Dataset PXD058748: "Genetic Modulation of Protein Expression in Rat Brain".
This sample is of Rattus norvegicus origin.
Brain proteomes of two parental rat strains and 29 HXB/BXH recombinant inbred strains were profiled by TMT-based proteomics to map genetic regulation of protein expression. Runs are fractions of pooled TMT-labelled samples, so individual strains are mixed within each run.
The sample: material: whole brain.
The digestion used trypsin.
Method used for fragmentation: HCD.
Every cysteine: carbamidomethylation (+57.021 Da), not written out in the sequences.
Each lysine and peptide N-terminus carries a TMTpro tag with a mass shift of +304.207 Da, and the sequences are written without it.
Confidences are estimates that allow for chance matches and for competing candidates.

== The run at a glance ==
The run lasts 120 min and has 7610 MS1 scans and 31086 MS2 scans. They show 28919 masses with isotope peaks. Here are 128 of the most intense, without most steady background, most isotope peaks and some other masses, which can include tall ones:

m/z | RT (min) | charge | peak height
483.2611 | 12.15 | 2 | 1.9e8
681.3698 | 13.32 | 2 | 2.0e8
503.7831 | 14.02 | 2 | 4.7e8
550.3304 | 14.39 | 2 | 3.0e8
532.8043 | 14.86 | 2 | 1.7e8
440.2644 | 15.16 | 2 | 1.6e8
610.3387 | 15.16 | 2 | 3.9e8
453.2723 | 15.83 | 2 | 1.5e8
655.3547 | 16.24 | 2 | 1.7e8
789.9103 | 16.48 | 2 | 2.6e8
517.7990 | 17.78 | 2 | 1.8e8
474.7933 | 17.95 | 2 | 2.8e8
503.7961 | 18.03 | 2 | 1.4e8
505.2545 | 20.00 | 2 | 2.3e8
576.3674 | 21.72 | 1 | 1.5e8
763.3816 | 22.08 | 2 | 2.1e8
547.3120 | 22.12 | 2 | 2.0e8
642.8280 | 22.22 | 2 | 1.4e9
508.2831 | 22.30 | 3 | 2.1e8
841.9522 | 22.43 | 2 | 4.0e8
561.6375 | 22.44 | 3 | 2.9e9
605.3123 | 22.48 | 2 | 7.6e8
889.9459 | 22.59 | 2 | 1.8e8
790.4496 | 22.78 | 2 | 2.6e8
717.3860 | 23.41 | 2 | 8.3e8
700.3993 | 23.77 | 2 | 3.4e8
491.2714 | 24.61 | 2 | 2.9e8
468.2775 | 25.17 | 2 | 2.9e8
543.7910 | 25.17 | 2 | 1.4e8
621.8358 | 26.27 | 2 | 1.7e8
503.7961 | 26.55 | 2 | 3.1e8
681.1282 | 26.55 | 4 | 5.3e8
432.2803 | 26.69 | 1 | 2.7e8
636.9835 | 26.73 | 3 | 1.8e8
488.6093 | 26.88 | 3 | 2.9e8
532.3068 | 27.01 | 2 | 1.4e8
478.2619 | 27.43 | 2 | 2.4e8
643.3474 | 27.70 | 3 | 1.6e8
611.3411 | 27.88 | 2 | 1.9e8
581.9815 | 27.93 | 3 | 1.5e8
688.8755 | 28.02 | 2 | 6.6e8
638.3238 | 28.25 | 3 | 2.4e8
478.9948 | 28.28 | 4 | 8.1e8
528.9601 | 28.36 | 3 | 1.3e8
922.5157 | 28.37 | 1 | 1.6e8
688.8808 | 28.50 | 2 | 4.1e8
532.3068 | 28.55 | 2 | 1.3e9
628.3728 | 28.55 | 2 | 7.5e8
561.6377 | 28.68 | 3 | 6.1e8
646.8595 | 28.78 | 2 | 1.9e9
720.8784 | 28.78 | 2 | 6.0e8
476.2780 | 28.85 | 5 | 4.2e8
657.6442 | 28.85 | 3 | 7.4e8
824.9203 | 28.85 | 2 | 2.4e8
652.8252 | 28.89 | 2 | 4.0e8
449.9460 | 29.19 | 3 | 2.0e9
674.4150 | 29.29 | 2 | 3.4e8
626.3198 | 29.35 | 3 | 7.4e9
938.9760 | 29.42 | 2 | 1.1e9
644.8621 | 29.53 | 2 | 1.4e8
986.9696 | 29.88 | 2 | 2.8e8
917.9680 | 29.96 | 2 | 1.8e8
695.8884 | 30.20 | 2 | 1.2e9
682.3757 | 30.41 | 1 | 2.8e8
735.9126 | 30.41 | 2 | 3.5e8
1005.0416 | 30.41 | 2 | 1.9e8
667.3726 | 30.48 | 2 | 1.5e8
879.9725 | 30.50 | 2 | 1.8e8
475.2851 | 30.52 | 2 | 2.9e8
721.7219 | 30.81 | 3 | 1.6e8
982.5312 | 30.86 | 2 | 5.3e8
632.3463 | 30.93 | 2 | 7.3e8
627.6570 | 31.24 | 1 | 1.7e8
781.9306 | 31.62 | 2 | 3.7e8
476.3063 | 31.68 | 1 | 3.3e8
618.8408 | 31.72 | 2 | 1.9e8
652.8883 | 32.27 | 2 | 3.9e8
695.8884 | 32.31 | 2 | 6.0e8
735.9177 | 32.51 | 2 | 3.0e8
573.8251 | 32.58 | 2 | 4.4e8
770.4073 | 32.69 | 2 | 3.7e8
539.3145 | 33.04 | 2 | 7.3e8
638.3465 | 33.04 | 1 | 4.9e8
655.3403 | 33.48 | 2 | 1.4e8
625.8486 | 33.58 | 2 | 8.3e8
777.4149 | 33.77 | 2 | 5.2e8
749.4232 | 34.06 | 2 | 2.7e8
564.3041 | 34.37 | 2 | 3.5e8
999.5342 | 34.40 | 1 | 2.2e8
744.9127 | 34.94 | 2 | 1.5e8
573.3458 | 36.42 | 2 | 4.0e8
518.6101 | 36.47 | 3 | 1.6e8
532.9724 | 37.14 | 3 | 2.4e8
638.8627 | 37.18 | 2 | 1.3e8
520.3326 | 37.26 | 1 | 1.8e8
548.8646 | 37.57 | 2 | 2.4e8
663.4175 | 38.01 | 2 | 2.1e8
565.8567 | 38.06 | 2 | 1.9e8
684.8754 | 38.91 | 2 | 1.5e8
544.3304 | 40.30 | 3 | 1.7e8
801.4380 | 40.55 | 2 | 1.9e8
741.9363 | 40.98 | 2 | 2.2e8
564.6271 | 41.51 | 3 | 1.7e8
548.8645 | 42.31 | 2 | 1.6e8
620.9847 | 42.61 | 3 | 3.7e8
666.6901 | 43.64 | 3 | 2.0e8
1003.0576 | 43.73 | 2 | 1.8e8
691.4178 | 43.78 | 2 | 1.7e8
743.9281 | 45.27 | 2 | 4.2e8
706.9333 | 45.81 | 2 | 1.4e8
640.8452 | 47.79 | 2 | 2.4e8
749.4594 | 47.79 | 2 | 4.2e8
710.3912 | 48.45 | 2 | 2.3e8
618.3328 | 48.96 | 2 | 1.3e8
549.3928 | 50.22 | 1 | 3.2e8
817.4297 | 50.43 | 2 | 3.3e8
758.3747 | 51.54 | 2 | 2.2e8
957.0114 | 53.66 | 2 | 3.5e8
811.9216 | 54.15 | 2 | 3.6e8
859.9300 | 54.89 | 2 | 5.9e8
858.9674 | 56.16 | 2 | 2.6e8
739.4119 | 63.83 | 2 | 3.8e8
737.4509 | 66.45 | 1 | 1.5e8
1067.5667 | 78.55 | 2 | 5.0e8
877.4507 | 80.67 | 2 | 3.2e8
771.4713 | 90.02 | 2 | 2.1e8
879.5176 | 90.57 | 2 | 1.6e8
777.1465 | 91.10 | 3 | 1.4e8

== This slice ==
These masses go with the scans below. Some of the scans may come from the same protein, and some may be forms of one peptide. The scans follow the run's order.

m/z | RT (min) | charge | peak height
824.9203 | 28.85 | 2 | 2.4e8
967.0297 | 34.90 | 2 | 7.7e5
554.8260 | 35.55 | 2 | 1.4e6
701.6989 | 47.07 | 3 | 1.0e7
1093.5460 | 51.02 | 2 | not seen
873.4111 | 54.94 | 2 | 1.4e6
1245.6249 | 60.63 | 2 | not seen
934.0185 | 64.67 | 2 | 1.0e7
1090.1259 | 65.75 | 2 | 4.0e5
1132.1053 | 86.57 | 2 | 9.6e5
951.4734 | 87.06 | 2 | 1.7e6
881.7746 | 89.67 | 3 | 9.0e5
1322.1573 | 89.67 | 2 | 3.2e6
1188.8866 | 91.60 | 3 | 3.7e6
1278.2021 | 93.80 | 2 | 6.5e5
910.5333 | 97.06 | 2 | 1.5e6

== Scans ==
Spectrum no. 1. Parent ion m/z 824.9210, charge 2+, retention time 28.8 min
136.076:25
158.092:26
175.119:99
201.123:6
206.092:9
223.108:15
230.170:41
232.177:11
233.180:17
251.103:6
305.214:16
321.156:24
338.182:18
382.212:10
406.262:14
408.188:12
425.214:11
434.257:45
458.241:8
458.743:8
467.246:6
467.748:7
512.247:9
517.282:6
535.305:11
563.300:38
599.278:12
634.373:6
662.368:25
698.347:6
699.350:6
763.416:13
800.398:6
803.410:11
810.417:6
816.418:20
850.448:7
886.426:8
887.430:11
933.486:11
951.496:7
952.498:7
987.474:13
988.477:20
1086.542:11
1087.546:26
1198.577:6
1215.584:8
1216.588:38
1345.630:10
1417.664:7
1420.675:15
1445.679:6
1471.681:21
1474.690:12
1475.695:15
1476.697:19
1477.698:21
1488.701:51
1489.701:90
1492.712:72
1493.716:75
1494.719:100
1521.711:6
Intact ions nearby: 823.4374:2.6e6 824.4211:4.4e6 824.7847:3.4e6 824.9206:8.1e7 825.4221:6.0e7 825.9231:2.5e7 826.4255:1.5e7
Labelled peaks: 175.12 = y1 +R | 338.18 = y2 +Y | 425.21 = y3 +S | 512.25 = y4 +S | 599.28 = y5 +S | 698.35 = y6 +V | 886.43 = y8 +ST | 987.47 = y9 +T | 1086.54 = y10 +V | 1215.58 = y11 +E | 434.26 = b1 +E | 563.30 = b2 +E | 662.37 = b3 +V | 763.42 = b4 +T | 850.45 = b5 +S | 951.50 = b6 +T | 158.09 = y1-NH3 | 321.16 = y2-NH3 | 408.19 = y3-NH3 | 933.49 = b6-H2O | 406.26 = a1 | 535.31 = a2 | 634.37 = a3 | 136.08 = immonium Y | 305.21 = tag ion | 952.50 = b6 isotope
Proposed peptide: EEVTSTVSSSYR
Confidence in the match: 99%
Other contenders: none found
From: Microtubule-associated protein 6 (Map6, Q63560)

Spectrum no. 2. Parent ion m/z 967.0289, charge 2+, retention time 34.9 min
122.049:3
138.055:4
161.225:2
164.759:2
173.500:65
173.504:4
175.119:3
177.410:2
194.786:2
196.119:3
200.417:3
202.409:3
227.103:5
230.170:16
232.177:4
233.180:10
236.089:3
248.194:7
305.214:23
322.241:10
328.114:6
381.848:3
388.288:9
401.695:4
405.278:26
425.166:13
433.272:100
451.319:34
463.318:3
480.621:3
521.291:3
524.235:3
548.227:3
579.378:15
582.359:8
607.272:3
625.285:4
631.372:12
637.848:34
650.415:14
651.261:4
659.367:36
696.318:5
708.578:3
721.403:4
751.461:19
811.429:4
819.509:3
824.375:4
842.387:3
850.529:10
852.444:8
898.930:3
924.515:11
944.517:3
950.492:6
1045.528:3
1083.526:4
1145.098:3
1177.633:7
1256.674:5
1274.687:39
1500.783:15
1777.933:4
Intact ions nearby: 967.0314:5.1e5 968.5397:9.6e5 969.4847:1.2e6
Labelled peaks: 451.32 = y1 +K | 579.38 = y2 +Q | 650.42 = y3 +A | 751.46 = y4 +T | 850.53 = y5 +V | 1177.63 = y8 +PDD | 1274.69 = y9 +P | 637.85 = y9^2+ | 1500.78 = y11 +PE | 433.27 = b1 +Q | 659.37 = b3 +PE | 1083.53 = b7 | 1256.67 = y9-H2O | 950.49 = b6-H2O | 405.28 = a1 | 631.37 = a3 | 227.10 = internal PE | 328.11 = internal PDD | 425.17 = internal PPDD | 524.24 = internal PPDDV | 625.29 = internal PPDDVT | 651.26 = internal PEPPDD | 305.21 = tag ion
Proposed peptide: QPEPPDDVTAQK
Confidence in the match: 99%
Other contenders: none found
From: WD repeat and FYVE domain-containing protein 3 (Wdfy3, A0A8I6A7K7)

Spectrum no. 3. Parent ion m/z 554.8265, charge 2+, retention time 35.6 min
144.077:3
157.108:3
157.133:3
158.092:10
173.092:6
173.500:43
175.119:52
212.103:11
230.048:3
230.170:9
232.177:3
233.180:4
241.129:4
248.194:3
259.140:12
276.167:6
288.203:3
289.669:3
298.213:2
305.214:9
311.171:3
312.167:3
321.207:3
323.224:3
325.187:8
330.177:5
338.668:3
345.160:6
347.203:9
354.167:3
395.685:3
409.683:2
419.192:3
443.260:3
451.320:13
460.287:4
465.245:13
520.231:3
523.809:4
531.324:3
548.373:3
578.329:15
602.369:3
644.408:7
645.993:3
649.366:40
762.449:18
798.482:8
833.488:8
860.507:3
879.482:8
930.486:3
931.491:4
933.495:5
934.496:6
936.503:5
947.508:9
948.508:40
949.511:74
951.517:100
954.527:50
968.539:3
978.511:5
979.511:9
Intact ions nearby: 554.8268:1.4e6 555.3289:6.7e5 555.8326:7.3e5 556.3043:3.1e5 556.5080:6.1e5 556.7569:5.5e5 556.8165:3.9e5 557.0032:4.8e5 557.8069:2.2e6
Labelled peaks: 175.12 = y1 +R | 276.17 = y2 +T | 347.20 = y3 +A | 460.29 = y4 +L | 531.32 = y5 +A | 644.41 = y6 +L | 465.25 = b1 +C | 578.33 = b2 +L | 649.37 = b3 +A | 762.45 = b4 +L | 833.49 = b5 +A | 157.11 = y1-H2O | 158.09 = y1-NH3 | 259.14 = y2-NH3 | 330.18 = y3-NH3 | 443.26 = y4-NH3 | 298.21 = internal LAL | 305.21 = tag ion
Proposed peptide: CLALATR
Confidence in the match: 99%
Other contenders: none found
From: Sarcoplasmic/endoplasmic reticulum calcium ATPase 1 (Atp2a1, Q64578) (or a close relative)

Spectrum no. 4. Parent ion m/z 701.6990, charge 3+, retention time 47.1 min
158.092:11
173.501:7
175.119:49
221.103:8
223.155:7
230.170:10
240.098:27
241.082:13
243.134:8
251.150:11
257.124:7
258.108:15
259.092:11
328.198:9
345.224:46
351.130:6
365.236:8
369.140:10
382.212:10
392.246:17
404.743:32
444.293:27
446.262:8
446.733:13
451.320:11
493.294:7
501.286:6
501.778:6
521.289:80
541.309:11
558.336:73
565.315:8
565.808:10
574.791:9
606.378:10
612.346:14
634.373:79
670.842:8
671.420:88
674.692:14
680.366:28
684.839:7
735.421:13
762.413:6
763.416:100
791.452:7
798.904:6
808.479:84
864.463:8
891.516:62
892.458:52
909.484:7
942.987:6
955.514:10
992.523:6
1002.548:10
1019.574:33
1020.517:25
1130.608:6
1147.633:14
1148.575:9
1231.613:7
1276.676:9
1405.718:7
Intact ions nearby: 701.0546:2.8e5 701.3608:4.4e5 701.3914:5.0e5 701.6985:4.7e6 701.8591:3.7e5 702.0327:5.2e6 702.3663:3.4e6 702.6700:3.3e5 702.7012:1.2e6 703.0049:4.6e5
Labelled peaks: 175.12 = y1 +R | 345.22 = y3 +GL | 444.29 = y4 +V | 558.34 = y5 +N | 671.42 = y6 +L | 808.48 = y7 +H | 404.74 = y7^2+ | 955.51 = y8 +M[Oxidation] | 670.84 = y11^2+ +EQQ | 392.25 = b1 +S | 521.29 = b2 +E | 634.37 = b3 +L | 763.42 = b4 +E | 892.46 = b5 +E | 1020.52 = b6 +Q | 1148.58 = b7 +Q | 158.09 = y1-NH3 | 328.20 = y3-NH3 | 541.31 = y5-NH3 | 791.45 = y7-NH3 | 891.52 = y8-CH4SO | 1019.57 = y9-CH4SO | 1147.63 = y10-CH4SO | 1276.68 = y11-CH4SO | 1405.72 = y12-CH4SO | 1231.61 = b8-CH4SO | 493.29 = a2 | 606.38 = a3 | 735.42 = a4 | 864.46 = a5 | 992.52 = a6 | 680.37 = precursor-CH4SO^3+ | 223.16 = internal HL-CO | 240.10 = internal EQ-H2O | 241.08 = internal EE-H2O | 243.13 = internal EL | 251.15 = internal HL | 257.12 = internal QQ | 258.11 = internal EQ | 259.09 = internal EE
Proposed peptide: SELEEQQM[Oxidation]HLNVGLR
Confidence in the match: 99%
Other contenders: none found
From: Cytoplasmic dynein 1 heavy chain 1 (Dync1h1, P38650)

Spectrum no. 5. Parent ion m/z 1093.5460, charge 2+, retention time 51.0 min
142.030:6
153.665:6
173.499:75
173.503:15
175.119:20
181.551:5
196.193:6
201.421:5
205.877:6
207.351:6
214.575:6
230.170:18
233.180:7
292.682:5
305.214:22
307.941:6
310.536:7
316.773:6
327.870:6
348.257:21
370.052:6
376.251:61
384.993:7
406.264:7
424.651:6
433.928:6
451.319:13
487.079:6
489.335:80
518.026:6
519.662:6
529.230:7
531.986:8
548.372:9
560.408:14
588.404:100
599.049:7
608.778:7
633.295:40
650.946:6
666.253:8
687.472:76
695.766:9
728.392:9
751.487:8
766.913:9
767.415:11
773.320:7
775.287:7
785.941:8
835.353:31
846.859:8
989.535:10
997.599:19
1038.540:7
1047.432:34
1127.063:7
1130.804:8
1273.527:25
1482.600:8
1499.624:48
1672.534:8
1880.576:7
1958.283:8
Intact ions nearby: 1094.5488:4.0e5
Labelled peaks: 175.12 = y1 +R | 633.30 = y5 | 835.35 = y7 +SD | 1047.43 = y9 +PD | 1273.53 = y11 +PE | 1499.62 = y13 +PE | 376.25 = b1 +A | 489.34 = b2 +L | 588.40 = b3 +V | 687.47 = b4 +V | 1482.60 = y13-NH3 | 348.26 = a1 | 560.41 = a3 | 305.21 = tag ion
Proposed peptide: ALVVPEPEPDSDSNQER
Confidence in the match: 99%
Other contenders: none found
From: E3 ubiquitin protein ligase (Rnf20, D3ZYQ9)

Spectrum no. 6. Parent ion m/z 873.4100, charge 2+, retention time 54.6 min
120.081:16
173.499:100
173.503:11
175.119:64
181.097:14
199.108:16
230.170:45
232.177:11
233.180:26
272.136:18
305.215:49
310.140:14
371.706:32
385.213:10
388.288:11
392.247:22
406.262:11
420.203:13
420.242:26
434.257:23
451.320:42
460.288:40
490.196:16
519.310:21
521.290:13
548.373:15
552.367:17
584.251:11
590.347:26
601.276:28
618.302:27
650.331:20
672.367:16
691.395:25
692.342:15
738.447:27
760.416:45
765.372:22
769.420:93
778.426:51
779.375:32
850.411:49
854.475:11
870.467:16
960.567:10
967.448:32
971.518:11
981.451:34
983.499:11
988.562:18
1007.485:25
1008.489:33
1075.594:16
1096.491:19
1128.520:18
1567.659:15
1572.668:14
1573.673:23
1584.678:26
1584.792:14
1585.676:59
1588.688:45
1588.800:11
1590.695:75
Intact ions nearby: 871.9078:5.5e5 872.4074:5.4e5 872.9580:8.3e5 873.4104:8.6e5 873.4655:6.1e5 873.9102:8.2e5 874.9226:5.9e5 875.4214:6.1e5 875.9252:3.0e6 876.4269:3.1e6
Labelled peaks: 175.12 = y1 +R | 420.20 = y3 +MN | 618.30 = y5 +PT | 765.37 = y6 +F | 967.45 = y8 +AM | 1096.49 = y9 +E | 392.25 = b1 +S | 521.29 = b2 +E | 650.33 = b3 +E | 779.38 = b4 +E | 850.41 = b5 +A | 981.45 = b6 +M | 1128.52 = b7 +F | 272.14 = y2-NH3 | 601.28 = y5-NH3 | 120.08 = immonium F | 305.22 = tag ion
Proposed peptide: SEEEAMFPTMNR
Confidence in the match: 99%
Other contenders: none found
From: Protein kinase C delta type (Prkcd, P09215)

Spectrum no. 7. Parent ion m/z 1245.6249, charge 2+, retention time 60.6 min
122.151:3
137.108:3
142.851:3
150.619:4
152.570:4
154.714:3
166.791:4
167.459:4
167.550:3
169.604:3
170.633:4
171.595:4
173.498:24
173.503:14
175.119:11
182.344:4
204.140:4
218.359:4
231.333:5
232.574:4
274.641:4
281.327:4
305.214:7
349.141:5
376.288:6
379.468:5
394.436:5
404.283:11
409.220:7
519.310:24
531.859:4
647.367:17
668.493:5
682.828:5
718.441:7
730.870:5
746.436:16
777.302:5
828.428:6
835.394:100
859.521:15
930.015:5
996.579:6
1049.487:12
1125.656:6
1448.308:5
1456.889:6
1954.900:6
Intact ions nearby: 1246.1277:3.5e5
Labelled peaks: 175.12 = y1 +R | 409.22 = y3 +YA | 835.39 = y7 | 1049.49 = y9 +VD | 404.28 = b1 +V | 519.31 = b2 +D | 647.37 = b3 +Q | 746.44 = b4 +V | 859.52 = b5 +L | 996.58 = b6 +H | 828.43 = b12^2+ | 1954.90 = y17-NH3 | 376.29 = a1 | 718.44 = a4 | 305.21 = tag ion
Proposed peptide: VDQVLHTQTDVDPAEEYAR
Confidence in the match: 99%
Other contenders: none found
From: Thimet oligopeptidase (Thop1, P24155)

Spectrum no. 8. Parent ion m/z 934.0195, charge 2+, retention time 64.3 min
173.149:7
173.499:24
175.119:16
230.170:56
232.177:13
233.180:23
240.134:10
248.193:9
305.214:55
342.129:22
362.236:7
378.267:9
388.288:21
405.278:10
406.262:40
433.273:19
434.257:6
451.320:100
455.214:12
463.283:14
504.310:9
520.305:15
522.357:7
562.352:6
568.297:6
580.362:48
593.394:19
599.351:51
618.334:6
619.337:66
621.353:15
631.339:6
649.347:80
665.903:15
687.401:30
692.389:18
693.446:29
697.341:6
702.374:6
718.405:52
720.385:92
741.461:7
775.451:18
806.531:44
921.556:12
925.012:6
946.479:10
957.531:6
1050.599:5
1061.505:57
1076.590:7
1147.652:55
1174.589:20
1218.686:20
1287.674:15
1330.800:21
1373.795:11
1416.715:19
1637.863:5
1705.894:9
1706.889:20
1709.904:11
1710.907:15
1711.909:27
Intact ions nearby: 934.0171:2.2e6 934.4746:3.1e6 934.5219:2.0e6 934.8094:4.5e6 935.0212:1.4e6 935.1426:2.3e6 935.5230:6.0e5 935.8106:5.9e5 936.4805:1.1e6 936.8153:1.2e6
Labelled peaks: 451.32 = y1 +K | 580.36 = y2 +E | 693.45 = y3 +L | 806.53 = y4 +L | 921.56 = y5 +D | 1050.60 = y6 +E | 1147.65 = y7 +P | 1218.69 = y8 +A | 406.26 = b1 +T | 463.28 = b2 +G | 520.31 = b3 +G | 649.35 = b4 +E | 720.39 = b5 +A | 946.48 = b7 +PE | 1061.51 = b8 +D | 1174.59 = b9 +L | 1287.67 = b10 +L | 1416.72 = b11 +E | 562.35 = y2-H2O | 631.34 = b4-H2O | 702.37 = b5-H2O | 378.27 = a1 | 621.35 = a4 | 692.39 = a5 | 925.01 = precursor-H2O^2+ | 342.13 = internal PED | 455.21 = internal PEDL | 568.30 = internal PEDLL | 697.34 = internal PEDLLE | 305.21 = tag ion
Proposed peptide: TGGEAPEDLLEK
Confidence in the match: 99%
Other contenders: none found
From: Thimet oligopeptidase (Thop1, P24155)

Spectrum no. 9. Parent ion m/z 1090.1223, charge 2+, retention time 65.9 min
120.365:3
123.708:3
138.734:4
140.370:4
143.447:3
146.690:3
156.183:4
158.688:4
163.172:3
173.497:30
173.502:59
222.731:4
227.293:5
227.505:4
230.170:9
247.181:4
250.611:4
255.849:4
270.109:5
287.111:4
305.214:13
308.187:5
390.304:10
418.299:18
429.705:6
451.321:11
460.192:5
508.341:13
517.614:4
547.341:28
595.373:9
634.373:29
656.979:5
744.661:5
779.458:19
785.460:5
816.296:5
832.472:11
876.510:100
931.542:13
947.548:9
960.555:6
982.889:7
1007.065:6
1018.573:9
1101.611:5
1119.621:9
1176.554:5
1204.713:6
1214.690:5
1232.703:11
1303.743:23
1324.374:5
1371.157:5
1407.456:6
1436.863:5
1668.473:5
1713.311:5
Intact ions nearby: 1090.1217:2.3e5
Labelled peaks: 451.32 = y1 +K | 508.34 = y2 +G | 595.37 = y3 +S | 779.46 = y5 +PS | 876.51 = y6 +P | 947.55 = y7 +A | 418.30 = b1 +L | 547.34 = b2 +E | 634.37 = b3 +S | 832.47 = b5 +PT | 931.54 = b6 +V | 1018.57 = b7 +S | 1119.62 = b8 +T | 1232.70 = b9 +L | 1303.74 = b10 +A | 1101.61 = b8-H2O | 1214.69 = b9-H2O | 390.30 = a1 | 1204.71 = a9 | 305.21 = tag ion
Proposed peptide: LESPTVSTLAPPSSGK
Confidence in the match: 99%
Other contenders: none found
From: Pyrroline-5-carboxylate reductase 2 (Pycr2, Q6AY23)

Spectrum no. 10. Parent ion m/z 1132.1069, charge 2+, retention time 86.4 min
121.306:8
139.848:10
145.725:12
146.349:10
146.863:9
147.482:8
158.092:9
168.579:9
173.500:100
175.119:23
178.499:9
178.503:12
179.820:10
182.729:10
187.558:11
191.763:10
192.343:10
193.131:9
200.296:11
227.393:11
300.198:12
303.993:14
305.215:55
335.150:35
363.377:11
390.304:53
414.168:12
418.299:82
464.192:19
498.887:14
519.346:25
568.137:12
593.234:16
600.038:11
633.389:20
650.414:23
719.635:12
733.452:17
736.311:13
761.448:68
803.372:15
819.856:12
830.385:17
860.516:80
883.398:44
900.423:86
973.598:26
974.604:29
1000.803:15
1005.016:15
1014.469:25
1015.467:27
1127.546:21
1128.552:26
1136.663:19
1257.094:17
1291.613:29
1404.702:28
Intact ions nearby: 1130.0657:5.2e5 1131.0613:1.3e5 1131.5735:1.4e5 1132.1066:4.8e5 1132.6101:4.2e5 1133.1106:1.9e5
Labelled peaks: 175.12 = y1 +R | 335.15 = y2 +C | 464.19 = y3 +E | 593.23 = y4 +E | 803.37 = y6 +PI | 900.42 = y7 +P | 1014.47 = y8 +N | 1127.55 = y9 +L | 418.30 = b1 +I | 519.35 = b2 +T | 633.39 = b3 +N | 761.45 = b4 +Q | 860.52 = b5 +V | 973.60 = b6 +I | 1136.66 = b7 +Y | 158.09 = y1-NH3 | 883.40 = y7-NH3 | 390.30 = a1 | 733.45 = a4 | 305.22 = tag ion | 974.60 = b6 isotope | 1015.47 = y8 isotope | 1128.55 = y9 isotope
Proposed peptide: ITNQVIYLNPPIEECR
Confidence in the match: 99%
Other contenders: none found
From: Cytoplasmic dynein 1 heavy chain 1 (Dync1h1, P38650)

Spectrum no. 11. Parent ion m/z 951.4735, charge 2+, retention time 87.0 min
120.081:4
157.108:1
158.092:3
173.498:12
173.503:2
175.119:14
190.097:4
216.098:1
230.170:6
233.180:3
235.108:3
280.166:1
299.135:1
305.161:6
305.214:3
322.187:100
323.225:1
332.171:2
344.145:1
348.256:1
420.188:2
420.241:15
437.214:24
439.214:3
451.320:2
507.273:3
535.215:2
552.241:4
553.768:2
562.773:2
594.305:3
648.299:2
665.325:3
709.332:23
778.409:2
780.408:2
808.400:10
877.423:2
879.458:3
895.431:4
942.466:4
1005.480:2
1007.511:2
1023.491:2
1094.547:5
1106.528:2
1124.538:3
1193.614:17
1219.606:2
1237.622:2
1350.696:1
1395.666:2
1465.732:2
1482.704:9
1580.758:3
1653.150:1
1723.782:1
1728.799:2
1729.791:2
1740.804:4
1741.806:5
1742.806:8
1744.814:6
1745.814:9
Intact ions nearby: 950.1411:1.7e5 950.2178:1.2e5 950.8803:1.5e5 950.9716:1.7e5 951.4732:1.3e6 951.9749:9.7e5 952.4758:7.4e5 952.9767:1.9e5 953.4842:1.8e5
Labelled peaks: 175.12 = y1 +R | 322.19 = y2 +F | 437.21 = y3 +D | 552.24 = y4 +D | 665.33 = y5 +L | 778.41 = y6 +L | 879.46 = y7 +T | 1007.51 = y8 +Q | 1094.55 = y9 +S | 1193.61 = y10 +V | 1395.67 = y12 +SD | 1482.70 = y13 +S | 420.24 = b1 +D | 507.27 = b2 +S | 594.31 = b3 +S | 709.33 = b4 +D | 808.40 = b5 +V | 895.43 = b6 +S | 1023.49 = b7 +Q | 1124.54 = b8 +T | 1237.62 = b9 +L | 1350.70 = b10 +L | 1465.73 = b11 +D | 1580.76 = b12 +D | 157.11 = y1-H2O | 158.09 = y1-NH3 | 305.16 = y2-NH3 | 420.19 = y3-NH3 | 535.22 = y4-NH3 | 648.30 = y5-NH3 | 877.42 = b6-H2O | 1005.48 = b7-H2O | 1106.53 = b8-H2O | 1219.61 = b9-H2O | 780.41 = a5 | 942.47 = precursor-H2O^2+ | 216.10 = internal SQ | 344.15 = internal LDD | 120.08 = immonium F | 305.21 = tag ion
Proposed peptide: DSSDVSQTLLDDFR
Confidence in the match: 99%
Other contenders: none found
From: WD repeat and FYVE domain-containing protein 3 (Wdfy3, A0A8I6A7K7)

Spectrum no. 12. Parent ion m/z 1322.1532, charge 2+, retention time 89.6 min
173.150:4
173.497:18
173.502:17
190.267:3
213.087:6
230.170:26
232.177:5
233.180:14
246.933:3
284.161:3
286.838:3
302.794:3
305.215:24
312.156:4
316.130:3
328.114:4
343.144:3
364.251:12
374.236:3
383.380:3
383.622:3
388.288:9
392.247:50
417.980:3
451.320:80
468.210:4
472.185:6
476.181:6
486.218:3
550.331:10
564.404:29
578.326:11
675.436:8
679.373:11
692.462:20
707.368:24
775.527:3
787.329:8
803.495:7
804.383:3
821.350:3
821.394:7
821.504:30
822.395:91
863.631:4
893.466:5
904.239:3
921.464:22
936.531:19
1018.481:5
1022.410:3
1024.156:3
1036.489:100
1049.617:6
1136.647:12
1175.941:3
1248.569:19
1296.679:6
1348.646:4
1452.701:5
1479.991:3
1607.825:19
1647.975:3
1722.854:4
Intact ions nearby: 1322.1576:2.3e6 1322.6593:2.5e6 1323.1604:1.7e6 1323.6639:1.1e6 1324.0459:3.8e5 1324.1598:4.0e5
Labelled peaks: 451.32 = y1 +K | 564.40 = y2 +L | 692.46 = y3 +Q | 821.50 = y4 +E | 936.53 = y5 +D | 1049.62 = y6 +L | 1136.65 = y7 +S | 1296.68 = y8 +C | 1607.83 = y11 +PDV | 1722.85 = y12 +D | 392.25 = b1 +S | 578.33 = b2 +W | 707.37 = b3 +E | 822.40 = b4 +D | 921.46 = b5 +V | 1036.49 = b6 +D | 1248.57 = b8 +PD | 675.44 = y3-NH3 | 803.50 = y4-H2O | 804.38 = b4-H2O | 1018.48 = b6-H2O | 364.25 = a1 | 550.33 = a2 | 679.37 = a3 | 893.47 = a5 | 213.09 = internal DP | 312.16 = internal VDP | 316.13 = internal WE | 328.11 = internal DPD | 472.19 = internal PDVC | 476.18 = internal CSLD | 486.22 = internal LDEQ | 305.22 = tag ion
Proposed peptide: SWEDVDPDVCSLDEQLK
Confidence in the match: 99%
Other contenders: none found
From: Microtubule-associated protein 1S (Map1s, P0C5W1)

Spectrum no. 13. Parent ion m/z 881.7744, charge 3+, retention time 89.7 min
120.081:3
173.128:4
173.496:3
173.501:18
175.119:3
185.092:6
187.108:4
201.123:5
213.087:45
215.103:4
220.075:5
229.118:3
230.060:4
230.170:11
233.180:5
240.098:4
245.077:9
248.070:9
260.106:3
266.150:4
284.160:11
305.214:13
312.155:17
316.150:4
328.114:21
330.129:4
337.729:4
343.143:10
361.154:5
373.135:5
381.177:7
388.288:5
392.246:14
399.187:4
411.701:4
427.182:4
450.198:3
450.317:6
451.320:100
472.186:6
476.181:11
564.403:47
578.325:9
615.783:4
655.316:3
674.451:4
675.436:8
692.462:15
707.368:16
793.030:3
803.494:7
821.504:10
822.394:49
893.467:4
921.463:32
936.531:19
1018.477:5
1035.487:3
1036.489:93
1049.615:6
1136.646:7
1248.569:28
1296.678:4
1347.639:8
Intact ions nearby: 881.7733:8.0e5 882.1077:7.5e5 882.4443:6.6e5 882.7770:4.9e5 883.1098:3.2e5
Same neutral mass as scan 12, in a different charge state and at about the same time. Shared peaks include scan 12's y1, y2, y3, y4, y5, y6, y7 and y8.
Labelled peaks: 451.32 = y1 +K | 564.40 = y2 +L | 692.46 = y3 +Q | 821.50 = y4 +E | 936.53 = y5 +D | 1049.62 = y6 +L | 1136.65 = y7 +S | 1296.68 = y8 +C | 392.25 = b1 +S | 578.33 = b2 +W | 707.37 = b3 +E | 822.39 = b4 +D | 921.46 = b5 +V | 1036.49 = b6 +D | 1248.57 = b8 +PD | 1347.64 = b9 +V | 674.45 = y3-H2O | 675.44 = y3-NH3 | 803.49 = y4-H2O | 1018.48 = b6-H2O | 893.47 = a5 | 173.13 = internal SL-CO | 185.09 = internal DP-CO | 187.11 = internal DV-CO | 201.12 = internal SL | 213.09 = internal DP | 215.10 = internal DV | 220.08 = internal CS-CO | 229.12 = internal LD | 230.06 = internal CS-H2O | 245.08 = internal ED | 248.07 = internal CS | 260.11 = internal VC | 312.16 = internal VDP | 316.15 = internal SLD | 328.11 = internal DPD | 330.13 = internal DVD | 343.14 = internal CSL-H2O | 361.15 = internal CSL | 373.14 = internal DEQ | 427.18 = internal DVDP | 472.19 = internal PDVC | 476.18 = internal CSLD | 305.21 = tag ion
Proposed peptide: SWEDVDPDVCSLDEQLK
Confidence in the match: 99%
Other contenders: none found
From: Microtubule-associated protein 1S (Map1s, P0C5W1)

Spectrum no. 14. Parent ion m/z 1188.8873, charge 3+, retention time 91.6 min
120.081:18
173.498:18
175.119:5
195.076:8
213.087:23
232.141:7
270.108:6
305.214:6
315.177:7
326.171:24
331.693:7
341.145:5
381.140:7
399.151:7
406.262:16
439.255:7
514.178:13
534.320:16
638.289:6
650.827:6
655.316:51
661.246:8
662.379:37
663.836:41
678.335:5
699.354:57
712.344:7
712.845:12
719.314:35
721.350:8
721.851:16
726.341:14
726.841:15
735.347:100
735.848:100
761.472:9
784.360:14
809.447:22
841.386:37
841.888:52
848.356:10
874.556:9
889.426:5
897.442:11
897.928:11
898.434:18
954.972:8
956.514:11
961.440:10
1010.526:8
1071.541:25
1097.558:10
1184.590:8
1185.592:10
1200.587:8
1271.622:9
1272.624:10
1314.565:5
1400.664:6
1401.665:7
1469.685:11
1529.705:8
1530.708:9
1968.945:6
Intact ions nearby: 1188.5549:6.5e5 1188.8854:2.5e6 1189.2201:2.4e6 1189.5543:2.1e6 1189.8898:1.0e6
Labelled peaks: 175.12 = y1 +R | 232.14 = y2 +G | 719.31 = y6 | 848.36 = y7 +E | 961.44 = y8 +L | 406.26 = b1 +T | 534.32 = b2 +Q | 662.38 = b3 +Q | 809.45 = b4 +F | 956.51 = b5 +F | 1071.54 = b6 +D | 1200.59 = b7 +E | 315.18 = y3-CH4SO | 655.32 = y6-CH4SO | 784.36 = y7-CH4SO | 897.44 = y8-CH4SO | 1010.53 = y9-CH4SO | 1097.56 = y10-CH4SO | 1184.59 = y11-CH4SO | 1271.62 = y12-CH4SO | 1400.66 = y13-CH4SO | 1529.71 = y14-CH4SO | 1469.69 = b10-CH4SO | 326.17 = internal PDL | 341.15 = internal EPN | 399.15 = internal ADPD | 439.26 = internal PDLL | 120.08 = immonium F | 305.21 = tag ion | 1185.59 = y11-CH4SO isotope | 1272.62 = y12-CH4SO isotope | 1401.67 = y13-CH4SO isotope | 1530.71 = y14-CH4SO isotope
Proposed peptide: TQQFFDEM[Oxidation]ADPDLLEESSSLLEPNEM[Oxidation]GR
Confidence in the match: 90%
Other contenders: none found
From: V-type proton ATPase 116 kDa subunit a 1 (Atp6v0a1, P25286)

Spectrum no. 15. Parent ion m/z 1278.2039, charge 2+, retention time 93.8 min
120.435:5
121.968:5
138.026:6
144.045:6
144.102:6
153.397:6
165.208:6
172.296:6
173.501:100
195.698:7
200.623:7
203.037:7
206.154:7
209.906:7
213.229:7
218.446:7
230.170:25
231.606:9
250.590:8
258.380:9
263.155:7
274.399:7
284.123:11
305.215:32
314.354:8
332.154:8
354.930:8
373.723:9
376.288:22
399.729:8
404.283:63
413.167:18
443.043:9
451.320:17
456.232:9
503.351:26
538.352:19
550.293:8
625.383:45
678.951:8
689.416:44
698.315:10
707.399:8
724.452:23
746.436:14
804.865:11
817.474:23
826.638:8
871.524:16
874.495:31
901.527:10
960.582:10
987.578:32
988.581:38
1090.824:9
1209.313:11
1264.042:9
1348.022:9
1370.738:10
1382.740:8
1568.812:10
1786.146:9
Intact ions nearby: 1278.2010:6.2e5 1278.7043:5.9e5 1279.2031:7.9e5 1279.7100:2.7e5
Labelled peaks: 451.32 = y1 +K | 538.35 = y2 +S | 625.38 = y3 +S | 724.45 = y4 +V | 871.52 = y5 +F | 404.28 = b1 +V | 503.35 = b2 +V | 689.42 = b4 +AD | 746.44 = b5 +G | 817.47 = b6 +A | 874.50 = b7 +G | 987.58 = b8 +L | 376.29 = a1 | 284.12 = internal PGE | 413.17 = internal PGEE | 698.32 = internal PGEEWV | 305.22 = tag ion | 988.58 = b8 isotope
Proposed peptide: VVADGAGLPGEEWVFVSSK
Confidence in the match: 99%
Other contenders: none found
From: GDP-L-fucose synthase (Gfus, G3V762)

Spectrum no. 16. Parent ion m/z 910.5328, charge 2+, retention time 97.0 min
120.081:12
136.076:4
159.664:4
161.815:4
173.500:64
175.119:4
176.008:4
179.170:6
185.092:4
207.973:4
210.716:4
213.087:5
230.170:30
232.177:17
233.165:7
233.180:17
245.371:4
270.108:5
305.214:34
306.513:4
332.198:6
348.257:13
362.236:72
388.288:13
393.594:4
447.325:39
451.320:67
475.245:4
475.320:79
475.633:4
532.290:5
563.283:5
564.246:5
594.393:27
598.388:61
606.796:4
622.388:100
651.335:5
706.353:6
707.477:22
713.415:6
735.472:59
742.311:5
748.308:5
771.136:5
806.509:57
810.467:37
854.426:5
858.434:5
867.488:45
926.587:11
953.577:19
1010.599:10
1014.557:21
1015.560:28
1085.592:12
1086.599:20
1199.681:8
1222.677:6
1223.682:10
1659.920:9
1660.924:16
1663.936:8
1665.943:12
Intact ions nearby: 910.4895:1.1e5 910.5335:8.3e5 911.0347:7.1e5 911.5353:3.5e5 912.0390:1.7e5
Labelled peaks: 451.32 = y1 +K | 598.39 = y2 +F | 713.42 = y3 +D | 810.47 = y4 +P | 867.49 = y5 +G | 1014.56 = y6 +F | 1085.59 = y7 +A | 362.24 = b1 +G | 475.32 = b2 +I | 622.39 = b3 +F | 735.47 = b4 +L | 806.51 = b5 +A | 953.58 = b6 +F | 1010.60 = b7 +G | 1222.68 = b9 +PD | 447.33 = a2 | 594.39 = a3 | 707.48 = a4 | 185.09 = internal PD-CO | 213.09 = internal PD | 270.11 = internal GPD | 332.20 = internal FLA | 120.08 = immonium F | 305.21 = tag ion
Proposed peptide: GIFLAFGPDFK
Confidence in the match: 99%
Other contenders: none found
From: Glycerophosphocholine cholinephosphodiesterase ENPP6 (Enpp6, B0BND0)

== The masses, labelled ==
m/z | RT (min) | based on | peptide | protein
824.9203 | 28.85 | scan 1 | EEVTSTVSSSYR | Map6
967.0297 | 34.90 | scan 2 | QPEPPDDVTAQK | Wdfy3
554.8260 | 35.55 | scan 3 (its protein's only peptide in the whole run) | CLALATR | Atp2a1 (or a close relative) (rests on one peptide)
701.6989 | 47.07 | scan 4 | SELEEQQM[Oxidation]HLNVGLR | Dync1h1
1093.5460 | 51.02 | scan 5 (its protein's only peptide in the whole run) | ALVVPEPEPDSDSNQER | Rnf20 (rests on one peptide)
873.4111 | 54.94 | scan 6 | SEEEAMFPTMNR | Prkcd
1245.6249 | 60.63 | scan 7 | VDQVLHTQTDVDPAEEYAR | Thop1
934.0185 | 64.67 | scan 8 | TGGEAPEDLLEK | Thop1
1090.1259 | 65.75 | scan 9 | LESPTVSTLAPPSSGK | Pycr2
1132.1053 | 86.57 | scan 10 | ITNQVIYLNPPIEECR | Dync1h1
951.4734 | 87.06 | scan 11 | DSSDVSQTLLDDFR | Wdfy3
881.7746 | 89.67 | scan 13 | SWEDVDPDVCSLDEQLK | Map1s
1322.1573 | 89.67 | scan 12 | SWEDVDPDVCSLDEQLK | Map1s
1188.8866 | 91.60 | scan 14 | TQQFFDEM[Oxidation]ADPDLLEESSSLLEPNEM[Oxidation]GR | Atp6v0a1
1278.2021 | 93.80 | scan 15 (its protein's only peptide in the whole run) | VVADGAGLPGEEWVFVSSK | Gfus (rests on one peptide)
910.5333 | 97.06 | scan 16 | GIFLAFGPDFK | Enpp6

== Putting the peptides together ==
- Scans 2 and 11: 2 peptides of WD repeat and FYVE domain-containing protein 3 (Wdfy3, A0A8I6A7K7). These scans cover residues 292-305 and 2414-2425 of its 3525 residues.
- Scans 4 and 10: 2 peptides of Cytoplasmic dynein 1 heavy chain 1 (Dync1h1, P38650). These scans cover residues 962-977 and 3190-3204 of its 4644 residues.
- Scans 7 and 8: 2 peptides of Thimet oligopeptidase (Thop1, P24155). These scans cover residues 527-538 and 560-578 of its 687 residues.